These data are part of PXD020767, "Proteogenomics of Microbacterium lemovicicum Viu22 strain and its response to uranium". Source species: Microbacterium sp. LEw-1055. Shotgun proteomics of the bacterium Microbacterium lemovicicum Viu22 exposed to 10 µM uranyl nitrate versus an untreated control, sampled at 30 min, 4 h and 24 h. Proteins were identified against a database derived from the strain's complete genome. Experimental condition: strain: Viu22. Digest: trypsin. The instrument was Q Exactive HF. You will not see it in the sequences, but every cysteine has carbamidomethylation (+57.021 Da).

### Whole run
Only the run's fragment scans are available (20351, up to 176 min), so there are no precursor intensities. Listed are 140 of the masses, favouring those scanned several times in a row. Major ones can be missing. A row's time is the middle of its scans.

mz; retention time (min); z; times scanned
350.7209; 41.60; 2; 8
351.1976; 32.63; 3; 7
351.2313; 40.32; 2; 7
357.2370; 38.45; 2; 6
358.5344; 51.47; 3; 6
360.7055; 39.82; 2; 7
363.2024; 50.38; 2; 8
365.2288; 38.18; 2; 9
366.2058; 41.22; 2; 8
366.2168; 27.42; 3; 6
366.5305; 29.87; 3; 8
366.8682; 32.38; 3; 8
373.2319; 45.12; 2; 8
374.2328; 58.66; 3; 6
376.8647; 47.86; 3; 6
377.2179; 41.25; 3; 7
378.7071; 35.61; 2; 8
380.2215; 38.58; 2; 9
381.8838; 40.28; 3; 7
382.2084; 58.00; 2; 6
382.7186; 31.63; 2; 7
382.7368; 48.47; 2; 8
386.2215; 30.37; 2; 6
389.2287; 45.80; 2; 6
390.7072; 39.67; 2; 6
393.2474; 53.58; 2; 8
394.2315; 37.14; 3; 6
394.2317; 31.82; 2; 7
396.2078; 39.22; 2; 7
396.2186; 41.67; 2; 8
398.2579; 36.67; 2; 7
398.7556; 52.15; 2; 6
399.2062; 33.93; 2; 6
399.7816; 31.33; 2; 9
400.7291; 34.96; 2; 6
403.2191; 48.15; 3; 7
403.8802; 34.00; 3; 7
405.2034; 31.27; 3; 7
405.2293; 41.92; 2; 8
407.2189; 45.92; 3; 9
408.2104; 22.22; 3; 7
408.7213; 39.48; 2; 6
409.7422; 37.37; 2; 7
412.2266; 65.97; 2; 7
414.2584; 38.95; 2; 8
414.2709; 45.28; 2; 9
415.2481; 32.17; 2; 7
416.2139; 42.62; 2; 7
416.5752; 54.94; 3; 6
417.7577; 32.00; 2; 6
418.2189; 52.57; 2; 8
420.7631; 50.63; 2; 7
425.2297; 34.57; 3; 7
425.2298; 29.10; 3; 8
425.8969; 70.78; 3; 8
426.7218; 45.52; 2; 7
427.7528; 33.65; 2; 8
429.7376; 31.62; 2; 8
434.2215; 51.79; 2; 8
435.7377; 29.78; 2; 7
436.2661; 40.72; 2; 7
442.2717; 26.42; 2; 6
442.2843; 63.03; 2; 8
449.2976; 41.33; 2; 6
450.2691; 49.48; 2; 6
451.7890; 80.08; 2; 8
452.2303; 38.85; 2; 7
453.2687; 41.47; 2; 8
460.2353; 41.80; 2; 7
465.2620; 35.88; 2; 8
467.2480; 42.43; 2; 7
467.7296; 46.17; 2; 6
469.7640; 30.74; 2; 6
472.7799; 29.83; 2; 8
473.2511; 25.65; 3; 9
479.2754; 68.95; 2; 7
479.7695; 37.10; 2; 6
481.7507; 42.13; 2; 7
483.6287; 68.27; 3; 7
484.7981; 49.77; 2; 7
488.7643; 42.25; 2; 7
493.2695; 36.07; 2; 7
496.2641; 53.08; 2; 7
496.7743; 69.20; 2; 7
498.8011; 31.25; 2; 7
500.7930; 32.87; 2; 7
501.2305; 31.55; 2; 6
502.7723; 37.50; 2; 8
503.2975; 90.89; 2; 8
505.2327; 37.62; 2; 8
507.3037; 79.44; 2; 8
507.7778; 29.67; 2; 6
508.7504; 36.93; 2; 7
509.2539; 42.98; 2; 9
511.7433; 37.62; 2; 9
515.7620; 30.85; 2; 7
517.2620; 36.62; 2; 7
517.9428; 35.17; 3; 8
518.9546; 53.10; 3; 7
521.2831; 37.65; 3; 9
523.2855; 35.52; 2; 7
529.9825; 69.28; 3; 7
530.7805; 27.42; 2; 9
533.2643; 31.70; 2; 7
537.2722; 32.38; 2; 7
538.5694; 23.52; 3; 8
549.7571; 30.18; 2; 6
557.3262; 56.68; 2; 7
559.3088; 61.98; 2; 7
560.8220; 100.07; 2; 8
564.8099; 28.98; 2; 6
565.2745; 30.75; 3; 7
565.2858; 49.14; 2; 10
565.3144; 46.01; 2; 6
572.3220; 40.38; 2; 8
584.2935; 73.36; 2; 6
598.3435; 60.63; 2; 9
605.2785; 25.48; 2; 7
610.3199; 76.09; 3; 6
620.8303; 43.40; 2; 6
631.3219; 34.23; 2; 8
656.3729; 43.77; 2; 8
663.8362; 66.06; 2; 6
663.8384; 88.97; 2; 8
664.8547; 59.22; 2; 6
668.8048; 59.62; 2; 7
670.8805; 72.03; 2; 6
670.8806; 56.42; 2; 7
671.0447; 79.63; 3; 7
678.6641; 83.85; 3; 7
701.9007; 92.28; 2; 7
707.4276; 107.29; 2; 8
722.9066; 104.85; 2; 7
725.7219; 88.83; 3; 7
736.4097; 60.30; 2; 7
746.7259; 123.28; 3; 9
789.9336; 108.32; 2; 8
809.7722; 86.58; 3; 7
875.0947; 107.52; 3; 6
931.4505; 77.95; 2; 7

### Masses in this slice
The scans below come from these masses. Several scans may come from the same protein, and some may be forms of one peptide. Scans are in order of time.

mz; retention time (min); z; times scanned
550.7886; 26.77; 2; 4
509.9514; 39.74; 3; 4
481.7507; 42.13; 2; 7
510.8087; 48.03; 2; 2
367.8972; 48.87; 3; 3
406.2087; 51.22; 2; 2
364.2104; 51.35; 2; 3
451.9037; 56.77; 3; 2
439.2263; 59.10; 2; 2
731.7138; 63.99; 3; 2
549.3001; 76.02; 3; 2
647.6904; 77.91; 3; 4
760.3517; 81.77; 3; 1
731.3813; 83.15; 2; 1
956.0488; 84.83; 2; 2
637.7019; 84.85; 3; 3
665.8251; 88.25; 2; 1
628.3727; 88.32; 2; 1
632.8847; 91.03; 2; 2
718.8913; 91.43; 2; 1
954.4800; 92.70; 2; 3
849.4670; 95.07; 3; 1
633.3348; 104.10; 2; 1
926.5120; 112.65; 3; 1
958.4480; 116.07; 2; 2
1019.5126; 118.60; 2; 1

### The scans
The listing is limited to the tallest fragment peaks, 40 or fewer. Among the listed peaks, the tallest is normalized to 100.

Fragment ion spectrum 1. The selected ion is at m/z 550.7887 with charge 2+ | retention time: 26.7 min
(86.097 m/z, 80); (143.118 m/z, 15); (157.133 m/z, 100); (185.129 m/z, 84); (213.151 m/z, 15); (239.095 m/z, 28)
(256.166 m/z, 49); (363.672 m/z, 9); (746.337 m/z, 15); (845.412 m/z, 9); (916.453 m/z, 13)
Ion assignments:
* 157.133 = a2
* 185.129 = b2
* 86.097 = immonium L/I
* 256.166 = b3
* 746.337 = y6
* 916.453 = y8
* 845.412 = y7
Peptide call: ALAVQERDAQ 90%
Source protein: a variant or close relative of Aminopeptidase N (pepN, A0AAJ6ARN3, Microbacterium maritypicum)

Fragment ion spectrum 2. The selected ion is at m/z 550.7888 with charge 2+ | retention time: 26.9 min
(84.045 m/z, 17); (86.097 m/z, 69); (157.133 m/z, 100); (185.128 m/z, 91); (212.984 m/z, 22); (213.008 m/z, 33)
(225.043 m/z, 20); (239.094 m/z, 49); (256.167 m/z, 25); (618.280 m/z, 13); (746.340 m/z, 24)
Same precursor as scan 1 and at about the same time. Recurring here: that scan's b2, b3 and y6.
Ion assignments:
* 157.133 = a2
* 185.128 = b2
* 86.097 = immonium L/I
* 256.167 = b3
* 746.340 = y6
* 84.045 = immonium E-H2O
* 618.280 = y5
Peptide call: ALAVQERDAQ 90%
Source protein: a variant or close relative of Aminopeptidase N (pepN, A0AAJ6ARN3, Microbacterium maritypicum)

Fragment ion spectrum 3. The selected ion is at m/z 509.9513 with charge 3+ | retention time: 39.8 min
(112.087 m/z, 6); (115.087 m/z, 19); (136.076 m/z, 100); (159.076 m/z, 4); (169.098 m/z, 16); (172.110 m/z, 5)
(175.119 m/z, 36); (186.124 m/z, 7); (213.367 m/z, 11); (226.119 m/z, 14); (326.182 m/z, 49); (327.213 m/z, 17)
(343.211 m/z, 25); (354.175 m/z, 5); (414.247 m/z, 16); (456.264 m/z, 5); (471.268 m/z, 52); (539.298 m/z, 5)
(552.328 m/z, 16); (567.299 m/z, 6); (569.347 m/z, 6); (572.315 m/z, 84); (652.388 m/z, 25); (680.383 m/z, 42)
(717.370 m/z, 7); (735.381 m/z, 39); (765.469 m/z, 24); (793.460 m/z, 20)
Ion assignments:
* 136.076 = immonium Y
* 572.315 = y6
* 471.268 = y5
* 326.182 = y3-NH3
* 680.383 = b6
* 735.381 = y7
* 175.119 = y1
* 652.388 = a6
* 343.211 = y3
* 765.469 = a7
* 793.460 = b7
* 327.213 = b3
* 414.247 = y4
* 552.328 = b5
* 169.098 = internal-AP
* 226.119 = internal-PQ
* 717.370 = y7-H2O
* 112.087 = immonium R-NH3
* 354.175 = internal-PQQ
* 172.110 = y3(2+)
* 159.076 = internal-TG
Peptide call: IGRPQQLYTGAPAR 99%

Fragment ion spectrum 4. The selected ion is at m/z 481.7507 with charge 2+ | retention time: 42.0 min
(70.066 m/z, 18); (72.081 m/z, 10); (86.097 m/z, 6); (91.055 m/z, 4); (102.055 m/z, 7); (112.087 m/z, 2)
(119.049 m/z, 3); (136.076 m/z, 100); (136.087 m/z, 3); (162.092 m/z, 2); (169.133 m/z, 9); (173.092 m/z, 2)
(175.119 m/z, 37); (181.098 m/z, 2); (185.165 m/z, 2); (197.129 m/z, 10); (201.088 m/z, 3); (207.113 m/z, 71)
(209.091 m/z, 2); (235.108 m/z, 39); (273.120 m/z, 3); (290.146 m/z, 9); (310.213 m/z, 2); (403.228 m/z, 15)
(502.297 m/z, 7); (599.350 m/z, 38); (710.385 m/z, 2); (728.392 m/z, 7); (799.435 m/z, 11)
Ion assignments:
* 136.076 = immonium Y
* 207.113 = a2
* 235.108 = b2
* 599.350 = y5
* 175.119 = y1
* 70.066 = immonium P
* 403.228 = y3
* 799.435 = y7
* 72.081 = immonium V
* 197.129 = internal-PV
* 169.133 = internal-PV-CO
* 290.146 = y2
* 102.055 = immonium E
* 728.392 = y6
* 502.297 = y4
* 86.097 = immonium L/I
* 201.088 = internal-AE
* 273.120 = y2-NH3
* 710.385 = y6-H2O
* 173.092 = internal-AE-CO
* 310.213 = internal-PVI
* 112.087 = immonium R-NH3
Peptide call: YAEPVIDR 99%

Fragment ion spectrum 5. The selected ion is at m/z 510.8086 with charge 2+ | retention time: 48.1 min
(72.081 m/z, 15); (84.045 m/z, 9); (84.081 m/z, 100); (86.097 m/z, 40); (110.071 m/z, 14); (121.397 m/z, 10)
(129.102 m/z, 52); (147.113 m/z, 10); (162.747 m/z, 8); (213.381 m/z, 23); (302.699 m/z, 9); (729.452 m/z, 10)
Ion assignments:
* 84.081 = immonium K-NH3
* 129.102 = y1-H2O
* 86.097 = immonium L/I
* 72.081 = immonium V
* 729.452 = y7
* 147.113 = y1
* 84.045 = immonium E-H2O
Peptide call: KYAEVLGLK 90%

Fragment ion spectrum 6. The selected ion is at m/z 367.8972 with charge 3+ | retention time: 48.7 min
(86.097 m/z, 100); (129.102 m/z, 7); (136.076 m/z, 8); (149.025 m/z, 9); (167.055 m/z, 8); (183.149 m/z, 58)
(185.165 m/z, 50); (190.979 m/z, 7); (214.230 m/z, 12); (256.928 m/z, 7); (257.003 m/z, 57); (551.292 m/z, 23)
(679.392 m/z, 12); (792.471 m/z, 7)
Ion assignments:
* 86.097 = immonium L/I
* 185.165 = a2
* 679.392 = y6
* 136.076 = immonium Y
* 792.471 = y7
* 129.102 = y1-H2O
Peptide call: VIPLGVYGRK 60%
Source protein: Aminopeptidase N (pepN, A0AAJ6ARN3, Microbacterium maritypicum), if the peptide is right

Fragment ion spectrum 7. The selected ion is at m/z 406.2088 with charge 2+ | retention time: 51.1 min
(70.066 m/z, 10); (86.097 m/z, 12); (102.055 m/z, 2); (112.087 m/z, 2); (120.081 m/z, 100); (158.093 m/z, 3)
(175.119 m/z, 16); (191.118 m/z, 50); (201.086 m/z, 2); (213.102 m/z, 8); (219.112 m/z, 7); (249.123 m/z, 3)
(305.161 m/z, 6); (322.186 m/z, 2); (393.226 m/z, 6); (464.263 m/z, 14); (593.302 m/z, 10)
Ion assignments:
* 120.081 = immonium F
* 191.118 = a2
* 175.119 = y1
* 464.263 = y4
* 593.302 = y5
* 219.112 = b2
* 393.226 = y3
* 305.161 = y2-NH3
* 158.093 = y1-NH3
* 322.186 = y2
* 112.087 = immonium R-NH3
* 102.055 = immonium E
* 201.086 = internal-EA
Peptide call: AFEAAFR 99%
Source protein: Glucose-6-phosphate isomerase (pgi_2, A0A4Y3QQL3, Microbacterium testaceum)

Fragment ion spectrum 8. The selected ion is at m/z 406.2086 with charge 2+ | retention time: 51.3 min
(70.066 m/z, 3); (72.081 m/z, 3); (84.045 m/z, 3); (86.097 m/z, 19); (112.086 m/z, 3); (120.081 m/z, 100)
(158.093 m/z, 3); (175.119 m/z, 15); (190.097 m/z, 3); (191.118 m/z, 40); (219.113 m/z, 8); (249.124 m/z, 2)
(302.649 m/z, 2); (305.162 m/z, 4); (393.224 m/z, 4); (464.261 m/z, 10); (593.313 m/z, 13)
The same precursor as scan 7 and at about the same time. The peaks in common include scan 7's b2, y1, y3 and y4.
Ion assignments:
* 120.081 = immonium F
* 191.118 = a2
* 175.119 = y1
* 464.261 = y4
* 219.113 = b2
* 393.224 = y3
* 305.162 = y2-NH3
* 158.093 = y1-NH3
* 112.086 = immonium R-NH3
* 84.045 = immonium E-H2O
Peptide call: AFEAAFR 98%
Source protein: Glucose-6-phosphate isomerase (pgi_2, A0A4Y3QQL3, Microbacterium testaceum)

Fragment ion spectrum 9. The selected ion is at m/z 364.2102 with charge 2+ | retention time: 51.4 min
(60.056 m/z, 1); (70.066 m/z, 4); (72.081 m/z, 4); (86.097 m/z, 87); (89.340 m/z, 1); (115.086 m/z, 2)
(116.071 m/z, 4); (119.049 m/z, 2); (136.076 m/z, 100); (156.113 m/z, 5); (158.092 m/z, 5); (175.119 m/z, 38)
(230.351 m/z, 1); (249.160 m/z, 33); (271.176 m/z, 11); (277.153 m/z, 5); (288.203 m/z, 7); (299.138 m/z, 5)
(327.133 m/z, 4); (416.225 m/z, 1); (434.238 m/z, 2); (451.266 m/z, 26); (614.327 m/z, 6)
Ion assignments: nothing assigned
Peptide call: no peptide assigned

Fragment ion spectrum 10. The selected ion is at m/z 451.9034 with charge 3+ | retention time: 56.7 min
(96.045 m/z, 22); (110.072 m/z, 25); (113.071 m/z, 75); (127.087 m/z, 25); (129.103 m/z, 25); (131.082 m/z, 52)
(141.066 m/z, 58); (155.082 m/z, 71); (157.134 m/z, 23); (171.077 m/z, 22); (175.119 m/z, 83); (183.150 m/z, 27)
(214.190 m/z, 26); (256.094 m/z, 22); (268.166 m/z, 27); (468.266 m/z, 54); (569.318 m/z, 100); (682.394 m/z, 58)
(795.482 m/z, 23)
Ion assignments:
* 569.318 = y5
* 175.119 = y1
* 155.082 = internal-GP
* 682.394 = y6
* 141.066 = b2-H2O
* 468.266 = y4
* 131.082 = a2
* 268.166 = internal-GPL
* 127.087 = internal-GP-CO
* 110.072 = immonium H
* 795.482 = y7
* 256.094 = b3-H2O
Peptide call: GTDMGPLITGVHR 90%

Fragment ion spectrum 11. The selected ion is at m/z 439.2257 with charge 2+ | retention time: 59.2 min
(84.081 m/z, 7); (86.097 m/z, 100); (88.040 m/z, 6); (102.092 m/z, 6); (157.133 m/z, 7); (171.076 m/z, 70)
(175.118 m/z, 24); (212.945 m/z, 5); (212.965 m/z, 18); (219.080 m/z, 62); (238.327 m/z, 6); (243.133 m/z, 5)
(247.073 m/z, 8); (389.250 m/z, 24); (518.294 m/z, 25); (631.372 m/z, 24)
Ion assignments:
* 86.097 = immonium L/I
* 219.080 = a2
* 518.294 = y4
* 631.372 = y5
* 175.118 = y1
* 389.250 = y3
* 247.073 = b2
* 88.040 = a1
* 243.133 = internal-IE
Peptide call: DMIETLR 99%

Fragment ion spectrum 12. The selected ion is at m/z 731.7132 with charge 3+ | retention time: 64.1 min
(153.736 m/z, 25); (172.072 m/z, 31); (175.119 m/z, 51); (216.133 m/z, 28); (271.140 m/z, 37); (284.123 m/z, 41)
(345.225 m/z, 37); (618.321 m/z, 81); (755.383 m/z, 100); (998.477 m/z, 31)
Ion assignments:
* 755.383 = y7
* 618.321 = y6
* 175.119 = y1
* 284.123 = internal-PAD
* 271.140 = internal-GNV
* 345.225 = y3
* 172.072 = internal-GN
* 998.477 = y9
* 216.133 = b2
Peptide call: SKGNVVTPADILDQHGTDAVR 90%

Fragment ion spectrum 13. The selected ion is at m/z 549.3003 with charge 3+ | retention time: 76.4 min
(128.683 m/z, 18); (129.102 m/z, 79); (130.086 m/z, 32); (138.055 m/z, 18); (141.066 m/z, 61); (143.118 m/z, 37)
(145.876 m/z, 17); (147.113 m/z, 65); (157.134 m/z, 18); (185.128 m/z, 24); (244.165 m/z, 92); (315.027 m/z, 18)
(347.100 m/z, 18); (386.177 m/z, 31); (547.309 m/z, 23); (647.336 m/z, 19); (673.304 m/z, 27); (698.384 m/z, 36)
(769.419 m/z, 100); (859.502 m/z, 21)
Ion assignments: nothing assigned
Peptide call: no confident match

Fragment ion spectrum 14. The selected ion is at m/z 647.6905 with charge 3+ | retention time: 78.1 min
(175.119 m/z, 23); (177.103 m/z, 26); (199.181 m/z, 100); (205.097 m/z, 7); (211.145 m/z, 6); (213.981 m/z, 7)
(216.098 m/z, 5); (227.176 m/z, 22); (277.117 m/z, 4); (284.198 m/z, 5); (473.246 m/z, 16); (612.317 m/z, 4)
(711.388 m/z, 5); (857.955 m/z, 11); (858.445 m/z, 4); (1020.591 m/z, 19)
Ion assignments:
* 199.181 = a2
* 177.103 = internal-GF-CO
* 175.119 = y1
* 227.176 = b2
* 1020.591 = y9-NH3
* 473.246 = y4
* 857.955 = y15(2+)
* 205.097 = internal-GF
* 211.145 = internal-PL
* 284.198 = b3
* 711.388 = y6-NH3
* 216.098 = internal-TN
* 612.317 = y5-NH3
* 277.117 = internal-FE
Peptide call: LIGFETNEPLVVRPNSR 90%

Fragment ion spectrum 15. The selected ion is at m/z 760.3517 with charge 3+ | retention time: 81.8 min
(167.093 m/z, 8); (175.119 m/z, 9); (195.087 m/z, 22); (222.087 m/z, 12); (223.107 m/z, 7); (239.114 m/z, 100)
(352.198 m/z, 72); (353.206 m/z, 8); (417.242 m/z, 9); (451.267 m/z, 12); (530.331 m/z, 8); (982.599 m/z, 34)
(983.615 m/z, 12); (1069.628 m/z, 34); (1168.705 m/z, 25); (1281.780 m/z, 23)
Ion assignments: nothing assigned
Peptide call: unassigned

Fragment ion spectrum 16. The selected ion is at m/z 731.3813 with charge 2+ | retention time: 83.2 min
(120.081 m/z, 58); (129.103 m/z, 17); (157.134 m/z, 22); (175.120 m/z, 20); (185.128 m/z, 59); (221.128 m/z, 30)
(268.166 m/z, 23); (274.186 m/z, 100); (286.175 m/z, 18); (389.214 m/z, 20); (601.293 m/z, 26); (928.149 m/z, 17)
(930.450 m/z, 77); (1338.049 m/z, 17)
Ion assignments:
* 274.186 = y2
* 930.450 = y8
* 185.128 = b2
* 120.081 = immonium F
* 601.293 = y5
* 268.166 = b3-H2O
* 157.134 = a2
* 175.120 = y1
* 389.214 = y3
* 286.175 = b3
Peptide call: IATFVSIEPDDVR 99%

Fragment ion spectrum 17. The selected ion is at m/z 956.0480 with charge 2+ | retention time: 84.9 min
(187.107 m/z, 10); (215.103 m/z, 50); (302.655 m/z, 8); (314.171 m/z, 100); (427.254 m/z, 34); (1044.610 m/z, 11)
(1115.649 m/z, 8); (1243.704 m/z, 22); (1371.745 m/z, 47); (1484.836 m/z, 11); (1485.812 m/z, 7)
Ion assignments:
* 314.171 = b3
* 215.103 = b2
* 1371.745 = y15
* 427.254 = b4
* 1243.704 = y13
* 1484.836 = y16
* 1044.610 = y10
* 187.107 = a2
* 1115.649 = y11
Peptide call: DVVIIGAGAAGLTAANELKK 90%

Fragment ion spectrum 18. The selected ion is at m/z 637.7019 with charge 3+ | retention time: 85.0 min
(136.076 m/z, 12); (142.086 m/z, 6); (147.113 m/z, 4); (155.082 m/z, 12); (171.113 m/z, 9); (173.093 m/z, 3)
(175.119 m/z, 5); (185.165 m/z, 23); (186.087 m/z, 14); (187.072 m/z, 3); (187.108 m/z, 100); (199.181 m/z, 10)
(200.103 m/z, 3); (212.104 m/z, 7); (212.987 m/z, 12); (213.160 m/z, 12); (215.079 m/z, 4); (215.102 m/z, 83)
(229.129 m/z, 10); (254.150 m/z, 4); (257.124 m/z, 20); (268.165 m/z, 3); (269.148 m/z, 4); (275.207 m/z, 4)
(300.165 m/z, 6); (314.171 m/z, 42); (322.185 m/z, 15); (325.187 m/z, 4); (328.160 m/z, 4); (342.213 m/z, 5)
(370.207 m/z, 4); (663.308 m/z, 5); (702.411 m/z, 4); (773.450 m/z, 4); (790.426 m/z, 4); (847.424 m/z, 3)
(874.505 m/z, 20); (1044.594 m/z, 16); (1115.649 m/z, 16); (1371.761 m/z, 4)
The same neutral mass as scan 17, in a different charge state and at about the same time. Shared peaks include that scan's b2, b3, y10, y11 and y15.
Ion assignments:
* 187.108 = a2
* 215.102 = b2
* 314.171 = b3
* 185.165 = internal-VI-CO
* 874.505 = y8
* 257.124 = internal-AAN
* 1115.649 = y11
* 1044.594 = y10
* 186.087 = internal-AN
* 213.160 = internal-VI
* 155.082 = internal-TA-H2O
* 171.113 = internal-IG
* 773.450 = y7
* 702.411 = y6
* 1371.761 = y15
* 275.207 = y2
* 147.113 = y1
* 173.093 = internal-TA
* 200.103 = internal-AGA
Peptide call: DVVIIGAGAAGLTAANELKK 99%

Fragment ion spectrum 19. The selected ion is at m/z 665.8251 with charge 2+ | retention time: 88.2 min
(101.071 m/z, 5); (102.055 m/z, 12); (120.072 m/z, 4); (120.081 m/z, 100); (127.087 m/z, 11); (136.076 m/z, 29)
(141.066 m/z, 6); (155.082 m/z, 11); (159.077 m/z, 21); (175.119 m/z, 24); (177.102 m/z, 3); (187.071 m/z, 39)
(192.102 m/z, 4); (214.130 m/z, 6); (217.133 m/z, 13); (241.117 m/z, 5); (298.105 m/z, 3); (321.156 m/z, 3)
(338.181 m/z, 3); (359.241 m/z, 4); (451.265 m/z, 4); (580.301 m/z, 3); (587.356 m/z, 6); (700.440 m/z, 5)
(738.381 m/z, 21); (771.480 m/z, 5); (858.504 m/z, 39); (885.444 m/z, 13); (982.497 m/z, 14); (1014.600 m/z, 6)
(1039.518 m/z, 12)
Ion assignments:
* 120.081 = immonium F
* 136.076 = immonium Y
* 175.119 = y1
* 738.381 = y6
* 159.077 = internal-AS
* 982.497 = y8
* 885.444 = y7
* 1039.518 = y9
* 102.055 = immonium E
* 155.082 = internal-GP
* 127.087 = internal-GP-CO
* 141.066 = internal-AS-H2O
* 451.265 = y3
* 321.156 = y2-NH3
* 338.181 = y2
Peptide call: SGFGPFASEIYR 99%

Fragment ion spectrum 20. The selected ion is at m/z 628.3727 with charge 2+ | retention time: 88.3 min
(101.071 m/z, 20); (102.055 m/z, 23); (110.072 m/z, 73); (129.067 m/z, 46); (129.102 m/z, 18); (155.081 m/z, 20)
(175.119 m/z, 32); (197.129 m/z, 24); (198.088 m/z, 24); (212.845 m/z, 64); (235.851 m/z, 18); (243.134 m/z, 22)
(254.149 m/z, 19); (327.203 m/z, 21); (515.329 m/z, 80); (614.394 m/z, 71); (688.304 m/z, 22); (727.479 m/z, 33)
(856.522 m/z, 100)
Ion assignments:
* 856.522 = y8
* 515.329 = y5
* 614.394 = y6
* 129.067 = b2
* 727.479 = y7
* 175.119 = y1
* 102.055 = immonium E
* 243.134 = internal-LE
* 101.071 = a2
Peptide call: AGASLELVGIAVR 99%

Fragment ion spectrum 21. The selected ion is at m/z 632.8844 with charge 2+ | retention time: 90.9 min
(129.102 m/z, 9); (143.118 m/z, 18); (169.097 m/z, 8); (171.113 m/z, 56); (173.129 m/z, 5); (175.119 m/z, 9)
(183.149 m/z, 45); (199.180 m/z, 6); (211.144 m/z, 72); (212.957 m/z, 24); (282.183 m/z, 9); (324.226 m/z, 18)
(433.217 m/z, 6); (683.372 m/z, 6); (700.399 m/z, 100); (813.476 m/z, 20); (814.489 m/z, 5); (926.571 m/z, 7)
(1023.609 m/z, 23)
Ion assignments:
* 700.399 = y6
* 211.144 = internal-PL
* 171.113 = b2
* 183.149 = internal-PL-CO
* 1023.609 = y9
* 813.476 = y7
* 143.118 = a2
* 324.226 = internal-PLL
* 175.119 = y1
* 282.183 = internal-APL
* 169.097 = internal-AP
* 926.571 = y8
* 683.372 = y6-NH3
Peptide call: VAAPLLPLVSER 90% / VAAPLIPLVSER 10%
Leucine and isoleucine cannot be told apart here.
Source protein: Isoleucine--tRNA ligase (ileS, A0A147FBJ0, Microbacterium testaceum)

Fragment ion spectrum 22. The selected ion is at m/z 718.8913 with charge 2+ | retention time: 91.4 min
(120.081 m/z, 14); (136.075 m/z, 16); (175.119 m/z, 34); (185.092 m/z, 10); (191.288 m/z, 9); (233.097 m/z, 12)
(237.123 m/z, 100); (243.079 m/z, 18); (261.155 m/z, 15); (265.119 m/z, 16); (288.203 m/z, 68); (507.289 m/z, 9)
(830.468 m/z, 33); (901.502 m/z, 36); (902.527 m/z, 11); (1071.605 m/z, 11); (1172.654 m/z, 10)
Ion assignments:
* 237.123 = a2
* 288.203 = y2
* 901.502 = y8
* 175.119 = y1
* 830.468 = y7
* 265.119 = b2
* 136.075 = immonium Y
* 1071.605 = y10
* 1172.654 = y11
Peptide call: TYTGLASQLVDLR 99%

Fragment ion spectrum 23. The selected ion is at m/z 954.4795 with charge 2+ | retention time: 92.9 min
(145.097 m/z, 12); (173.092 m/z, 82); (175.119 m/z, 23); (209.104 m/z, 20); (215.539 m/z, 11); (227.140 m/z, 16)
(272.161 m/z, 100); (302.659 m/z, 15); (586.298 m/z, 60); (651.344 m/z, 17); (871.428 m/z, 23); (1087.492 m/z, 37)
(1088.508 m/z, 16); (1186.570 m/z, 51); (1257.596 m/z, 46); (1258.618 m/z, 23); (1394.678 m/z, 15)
Ion assignments:
* 272.161 = b3
* 173.092 = b2
* 586.298 = y4
* 1186.570 = y10
* 1257.596 = y11
* 1087.492 = y9
* 871.428 = y7
* 175.119 = y1
* 209.104 = internal-HA
* 651.344 = b6
* 1394.678 = y12
* 145.097 = a2
Peptide call: TAVLEHAVSEGLDTFYR 99%

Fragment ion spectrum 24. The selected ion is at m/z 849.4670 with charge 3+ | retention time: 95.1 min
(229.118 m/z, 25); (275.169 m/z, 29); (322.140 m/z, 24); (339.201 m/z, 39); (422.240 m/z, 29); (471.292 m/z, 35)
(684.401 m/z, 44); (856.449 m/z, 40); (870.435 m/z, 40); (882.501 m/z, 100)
Ion assignments:
* 882.501 = y9
* 684.401 = y7
* 856.449 = b8
* 339.201 = internal-PLQ
* 275.169 = y3
* 229.118 = internal-EV
Peptide call: AREVLSEAPGVVLDEVPTPLQAAGK 60%

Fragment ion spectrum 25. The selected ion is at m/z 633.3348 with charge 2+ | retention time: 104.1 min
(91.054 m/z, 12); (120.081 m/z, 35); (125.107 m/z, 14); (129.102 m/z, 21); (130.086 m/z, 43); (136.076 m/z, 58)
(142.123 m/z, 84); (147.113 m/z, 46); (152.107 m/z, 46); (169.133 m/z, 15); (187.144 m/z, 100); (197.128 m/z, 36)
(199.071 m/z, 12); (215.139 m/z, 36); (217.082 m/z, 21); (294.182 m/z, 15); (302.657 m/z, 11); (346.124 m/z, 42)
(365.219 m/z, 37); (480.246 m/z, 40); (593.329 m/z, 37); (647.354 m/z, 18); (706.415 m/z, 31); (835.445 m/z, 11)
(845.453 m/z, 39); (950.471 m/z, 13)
Ion assignments:
* 187.144 = a2
* 147.113 = y1
* 130.086 = y1-NH3
* 346.124 = internal-TDE
* 480.246 = y4
* 365.219 = y3
* 593.329 = y5
* 197.128 = b2-H2O
* 215.139 = b2
* 120.081 = immonium F
* 706.415 = y6
* 129.102 = y1-H2O
* 217.082 = internal-TD
* 294.182 = y2
* 950.471 = y8
* 199.071 = internal-TD-H2O
* 835.445 = y7
Peptide call: LTTDELLDAFK 99%

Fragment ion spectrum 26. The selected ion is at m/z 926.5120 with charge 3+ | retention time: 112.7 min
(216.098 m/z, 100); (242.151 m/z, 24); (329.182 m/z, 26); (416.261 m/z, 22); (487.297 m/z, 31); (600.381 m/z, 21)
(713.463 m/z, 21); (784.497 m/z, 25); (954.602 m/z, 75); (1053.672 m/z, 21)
Ion assignments:
* 216.098 = b3
* 954.602 = y9
* 487.297 = y4
* 329.182 = b4
* 784.497 = y7
* 242.151 = internal-LQ
* 416.261 = y3
* 600.381 = y5
* 713.463 = y6
* 1053.672 = y10
Peptide call: SGALQPGGTIVEPTSGNTGVGLALIALQR 90%

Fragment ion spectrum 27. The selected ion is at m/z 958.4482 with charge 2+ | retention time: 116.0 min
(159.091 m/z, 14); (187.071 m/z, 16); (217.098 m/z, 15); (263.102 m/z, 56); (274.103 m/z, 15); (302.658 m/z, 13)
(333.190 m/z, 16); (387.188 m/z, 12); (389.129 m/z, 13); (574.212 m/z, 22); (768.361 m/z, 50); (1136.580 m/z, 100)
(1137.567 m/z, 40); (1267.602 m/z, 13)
Ion assignments:
* 1136.580 = y11
* 263.102 = b2
* 768.361 = y7
* 187.071 = internal-DA
* 333.190 = y2
* 274.103 = internal-DAS
* 159.091 = immonium W
* 389.129 = internal-DASD
* 1267.602 = y12
* 387.188 = internal-ASDL
Peptide call: FDASDLMPATVGSGSFWK 90%
Source protein: Alpha-glucoside ABC transporter substrate-binding protein (aglE, A0A4Y3QSK2, Microbacterium testaceum)

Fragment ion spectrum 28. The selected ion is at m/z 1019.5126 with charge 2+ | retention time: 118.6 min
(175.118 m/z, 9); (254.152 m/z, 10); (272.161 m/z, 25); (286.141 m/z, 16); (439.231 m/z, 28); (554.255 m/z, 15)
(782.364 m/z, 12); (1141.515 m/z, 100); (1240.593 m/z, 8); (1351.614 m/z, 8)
Ion assignments:
* 1141.515 = y9
* 439.231 = y3
* 272.161 = b3
* 286.141 = internal-LGD
* 554.255 = y4
* 782.364 = y6
* 254.152 = b3-H2O
* 175.118 = y1
* 1240.593 = y10
* 1351.614 = y11-NH3
Peptide call: VATLGDLQVPFDIDDYTR 90%

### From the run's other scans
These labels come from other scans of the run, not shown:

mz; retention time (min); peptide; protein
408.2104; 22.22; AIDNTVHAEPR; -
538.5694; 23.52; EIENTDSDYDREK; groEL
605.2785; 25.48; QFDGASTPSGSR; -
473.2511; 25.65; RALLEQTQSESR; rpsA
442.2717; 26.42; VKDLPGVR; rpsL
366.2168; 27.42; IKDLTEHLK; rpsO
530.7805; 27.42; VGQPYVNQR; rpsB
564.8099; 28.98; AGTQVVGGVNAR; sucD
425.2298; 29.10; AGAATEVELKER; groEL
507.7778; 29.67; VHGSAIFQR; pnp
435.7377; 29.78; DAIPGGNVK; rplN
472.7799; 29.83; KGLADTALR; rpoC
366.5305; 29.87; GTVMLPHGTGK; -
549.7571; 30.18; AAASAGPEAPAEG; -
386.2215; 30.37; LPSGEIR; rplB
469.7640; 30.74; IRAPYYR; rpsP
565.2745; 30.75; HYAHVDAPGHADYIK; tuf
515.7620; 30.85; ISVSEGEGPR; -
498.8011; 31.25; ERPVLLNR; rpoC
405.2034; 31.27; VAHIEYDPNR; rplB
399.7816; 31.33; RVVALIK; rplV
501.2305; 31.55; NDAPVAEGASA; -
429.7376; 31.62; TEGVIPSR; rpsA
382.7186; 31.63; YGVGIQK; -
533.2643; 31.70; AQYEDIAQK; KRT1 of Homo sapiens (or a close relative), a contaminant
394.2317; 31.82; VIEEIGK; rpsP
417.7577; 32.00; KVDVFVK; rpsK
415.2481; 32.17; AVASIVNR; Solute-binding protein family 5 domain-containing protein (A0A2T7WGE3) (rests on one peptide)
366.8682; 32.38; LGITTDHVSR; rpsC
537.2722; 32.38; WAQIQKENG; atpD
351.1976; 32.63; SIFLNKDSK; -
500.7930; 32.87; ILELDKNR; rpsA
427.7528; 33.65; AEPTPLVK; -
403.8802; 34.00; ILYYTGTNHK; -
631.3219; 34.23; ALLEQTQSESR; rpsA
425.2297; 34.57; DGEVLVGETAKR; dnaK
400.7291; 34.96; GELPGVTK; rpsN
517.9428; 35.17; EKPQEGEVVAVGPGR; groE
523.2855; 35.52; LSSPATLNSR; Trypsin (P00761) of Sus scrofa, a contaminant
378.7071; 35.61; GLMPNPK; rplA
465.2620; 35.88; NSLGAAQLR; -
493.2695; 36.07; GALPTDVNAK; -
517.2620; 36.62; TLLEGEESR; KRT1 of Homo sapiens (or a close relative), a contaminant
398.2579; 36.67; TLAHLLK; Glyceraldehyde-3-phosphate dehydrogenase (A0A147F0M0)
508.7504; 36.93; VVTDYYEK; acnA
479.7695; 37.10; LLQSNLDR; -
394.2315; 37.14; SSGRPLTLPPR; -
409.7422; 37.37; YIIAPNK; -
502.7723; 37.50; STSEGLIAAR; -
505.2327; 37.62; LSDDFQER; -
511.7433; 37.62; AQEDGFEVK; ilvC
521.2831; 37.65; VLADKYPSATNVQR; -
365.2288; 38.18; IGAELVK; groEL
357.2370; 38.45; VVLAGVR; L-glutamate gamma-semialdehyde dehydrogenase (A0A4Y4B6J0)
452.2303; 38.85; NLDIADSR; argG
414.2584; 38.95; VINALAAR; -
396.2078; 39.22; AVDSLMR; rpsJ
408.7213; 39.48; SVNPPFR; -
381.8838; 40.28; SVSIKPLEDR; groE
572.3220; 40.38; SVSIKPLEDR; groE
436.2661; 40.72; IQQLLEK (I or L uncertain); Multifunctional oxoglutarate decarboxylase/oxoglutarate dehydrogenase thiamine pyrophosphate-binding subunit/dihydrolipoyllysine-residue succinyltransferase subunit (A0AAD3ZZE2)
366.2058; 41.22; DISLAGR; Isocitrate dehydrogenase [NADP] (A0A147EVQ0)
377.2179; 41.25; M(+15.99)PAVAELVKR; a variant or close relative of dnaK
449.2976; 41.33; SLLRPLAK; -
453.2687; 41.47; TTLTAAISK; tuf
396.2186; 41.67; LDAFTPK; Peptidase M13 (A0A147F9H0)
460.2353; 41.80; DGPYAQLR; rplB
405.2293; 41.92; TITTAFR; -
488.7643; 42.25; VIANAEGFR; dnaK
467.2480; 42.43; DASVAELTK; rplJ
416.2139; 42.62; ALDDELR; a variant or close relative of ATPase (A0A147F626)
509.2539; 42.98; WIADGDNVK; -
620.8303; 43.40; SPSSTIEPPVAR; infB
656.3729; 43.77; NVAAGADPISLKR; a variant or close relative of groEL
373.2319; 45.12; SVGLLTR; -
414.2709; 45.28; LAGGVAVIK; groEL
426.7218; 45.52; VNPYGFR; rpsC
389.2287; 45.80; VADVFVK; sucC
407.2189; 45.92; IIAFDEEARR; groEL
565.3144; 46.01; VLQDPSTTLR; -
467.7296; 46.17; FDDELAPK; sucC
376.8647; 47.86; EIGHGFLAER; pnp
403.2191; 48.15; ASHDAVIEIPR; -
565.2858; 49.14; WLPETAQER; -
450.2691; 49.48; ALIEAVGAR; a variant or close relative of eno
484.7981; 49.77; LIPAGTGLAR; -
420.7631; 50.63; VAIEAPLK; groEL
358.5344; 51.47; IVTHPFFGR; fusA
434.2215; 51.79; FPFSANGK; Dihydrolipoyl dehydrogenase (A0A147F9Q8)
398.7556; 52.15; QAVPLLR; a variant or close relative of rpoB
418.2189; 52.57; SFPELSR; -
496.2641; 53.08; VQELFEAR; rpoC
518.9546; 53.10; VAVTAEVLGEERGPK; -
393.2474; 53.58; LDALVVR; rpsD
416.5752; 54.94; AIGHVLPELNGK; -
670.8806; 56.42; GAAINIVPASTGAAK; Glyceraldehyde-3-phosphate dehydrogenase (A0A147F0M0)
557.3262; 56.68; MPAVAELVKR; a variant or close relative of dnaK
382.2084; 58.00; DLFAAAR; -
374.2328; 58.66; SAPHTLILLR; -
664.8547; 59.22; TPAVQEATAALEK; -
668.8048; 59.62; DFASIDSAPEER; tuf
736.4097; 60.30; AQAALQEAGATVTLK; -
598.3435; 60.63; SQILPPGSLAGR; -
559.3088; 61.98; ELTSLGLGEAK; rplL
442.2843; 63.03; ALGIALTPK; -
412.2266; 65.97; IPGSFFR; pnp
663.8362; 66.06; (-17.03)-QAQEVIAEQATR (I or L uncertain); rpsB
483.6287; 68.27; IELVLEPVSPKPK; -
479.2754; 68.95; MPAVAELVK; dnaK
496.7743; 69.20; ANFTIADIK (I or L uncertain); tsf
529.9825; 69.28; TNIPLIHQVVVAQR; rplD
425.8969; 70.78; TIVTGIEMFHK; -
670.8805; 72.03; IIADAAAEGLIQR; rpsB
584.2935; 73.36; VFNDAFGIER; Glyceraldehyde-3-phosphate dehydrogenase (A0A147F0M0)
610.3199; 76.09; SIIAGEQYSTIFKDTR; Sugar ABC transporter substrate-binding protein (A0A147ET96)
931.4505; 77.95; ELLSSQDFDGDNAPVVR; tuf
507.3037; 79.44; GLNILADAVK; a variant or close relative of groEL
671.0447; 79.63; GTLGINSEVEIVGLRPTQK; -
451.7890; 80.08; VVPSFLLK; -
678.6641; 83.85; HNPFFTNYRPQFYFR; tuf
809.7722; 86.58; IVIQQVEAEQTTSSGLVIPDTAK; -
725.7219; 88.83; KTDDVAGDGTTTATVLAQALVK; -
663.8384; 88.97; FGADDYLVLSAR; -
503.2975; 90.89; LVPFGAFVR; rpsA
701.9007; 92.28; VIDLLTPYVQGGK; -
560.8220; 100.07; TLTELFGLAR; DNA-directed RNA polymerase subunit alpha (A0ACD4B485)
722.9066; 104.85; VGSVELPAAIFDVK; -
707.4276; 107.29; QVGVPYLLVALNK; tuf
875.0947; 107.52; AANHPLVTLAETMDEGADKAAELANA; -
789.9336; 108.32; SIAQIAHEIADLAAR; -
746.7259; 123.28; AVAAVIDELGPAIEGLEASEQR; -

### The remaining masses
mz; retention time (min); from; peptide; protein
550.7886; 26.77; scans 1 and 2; ALAVQERDAQ; a variant or close relative of pepN
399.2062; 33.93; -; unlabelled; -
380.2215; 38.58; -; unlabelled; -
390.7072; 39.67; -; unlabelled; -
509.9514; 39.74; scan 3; IGRPQQLYTGAPAR; -
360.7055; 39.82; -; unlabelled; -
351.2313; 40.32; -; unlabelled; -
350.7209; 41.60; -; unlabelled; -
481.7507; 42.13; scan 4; YAEPVIDR; -
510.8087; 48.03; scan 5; KYAEVLGLK; -
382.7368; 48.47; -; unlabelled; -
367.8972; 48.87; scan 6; VIPLGVYGRK (uncertain); pepN, if the peptide is right
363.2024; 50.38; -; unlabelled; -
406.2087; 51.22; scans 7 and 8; AFEAAFR; Glucose-6-phosphate isomerase (A0A4Y3QQL3)
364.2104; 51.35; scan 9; unlabelled; -
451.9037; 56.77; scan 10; GTDMGPLITGVHR; -
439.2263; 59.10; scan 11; DMIETLR; -
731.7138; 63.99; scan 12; SKGNVVTPADILDQHGTDAVR; -
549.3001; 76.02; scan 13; unlabelled; -
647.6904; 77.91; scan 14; LIGFETNEPLVVRPNSR; -
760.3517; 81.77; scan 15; unlabelled; -
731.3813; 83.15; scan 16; IATFVSIEPDDVR; -
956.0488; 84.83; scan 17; DVVIIGAGAAGLTAANELKK; -
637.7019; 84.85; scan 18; DVVIIGAGAAGLTAANELKK; -
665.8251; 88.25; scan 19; SGFGPFASEIYR; -
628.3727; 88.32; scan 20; AGASLELVGIAVR; -
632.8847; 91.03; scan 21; VAAPLLPLVSER; ileS
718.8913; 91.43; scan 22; TYTGLASQLVDLR; -
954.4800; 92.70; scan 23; TAVLEHAVSEGLDTFYR; -
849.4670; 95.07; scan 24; AREVLSEAPGVVLDEVPTPLQAAGK (uncertain); -
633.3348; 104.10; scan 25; LTTDELLDAFK; -
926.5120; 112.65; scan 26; SGALQPGGTIVEPTSGNTGVGLALIALQR; -
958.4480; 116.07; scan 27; FDASDLMPATVGSGSFWK; aglE
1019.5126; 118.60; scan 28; VATLGDLQVPFDIDDYTR; -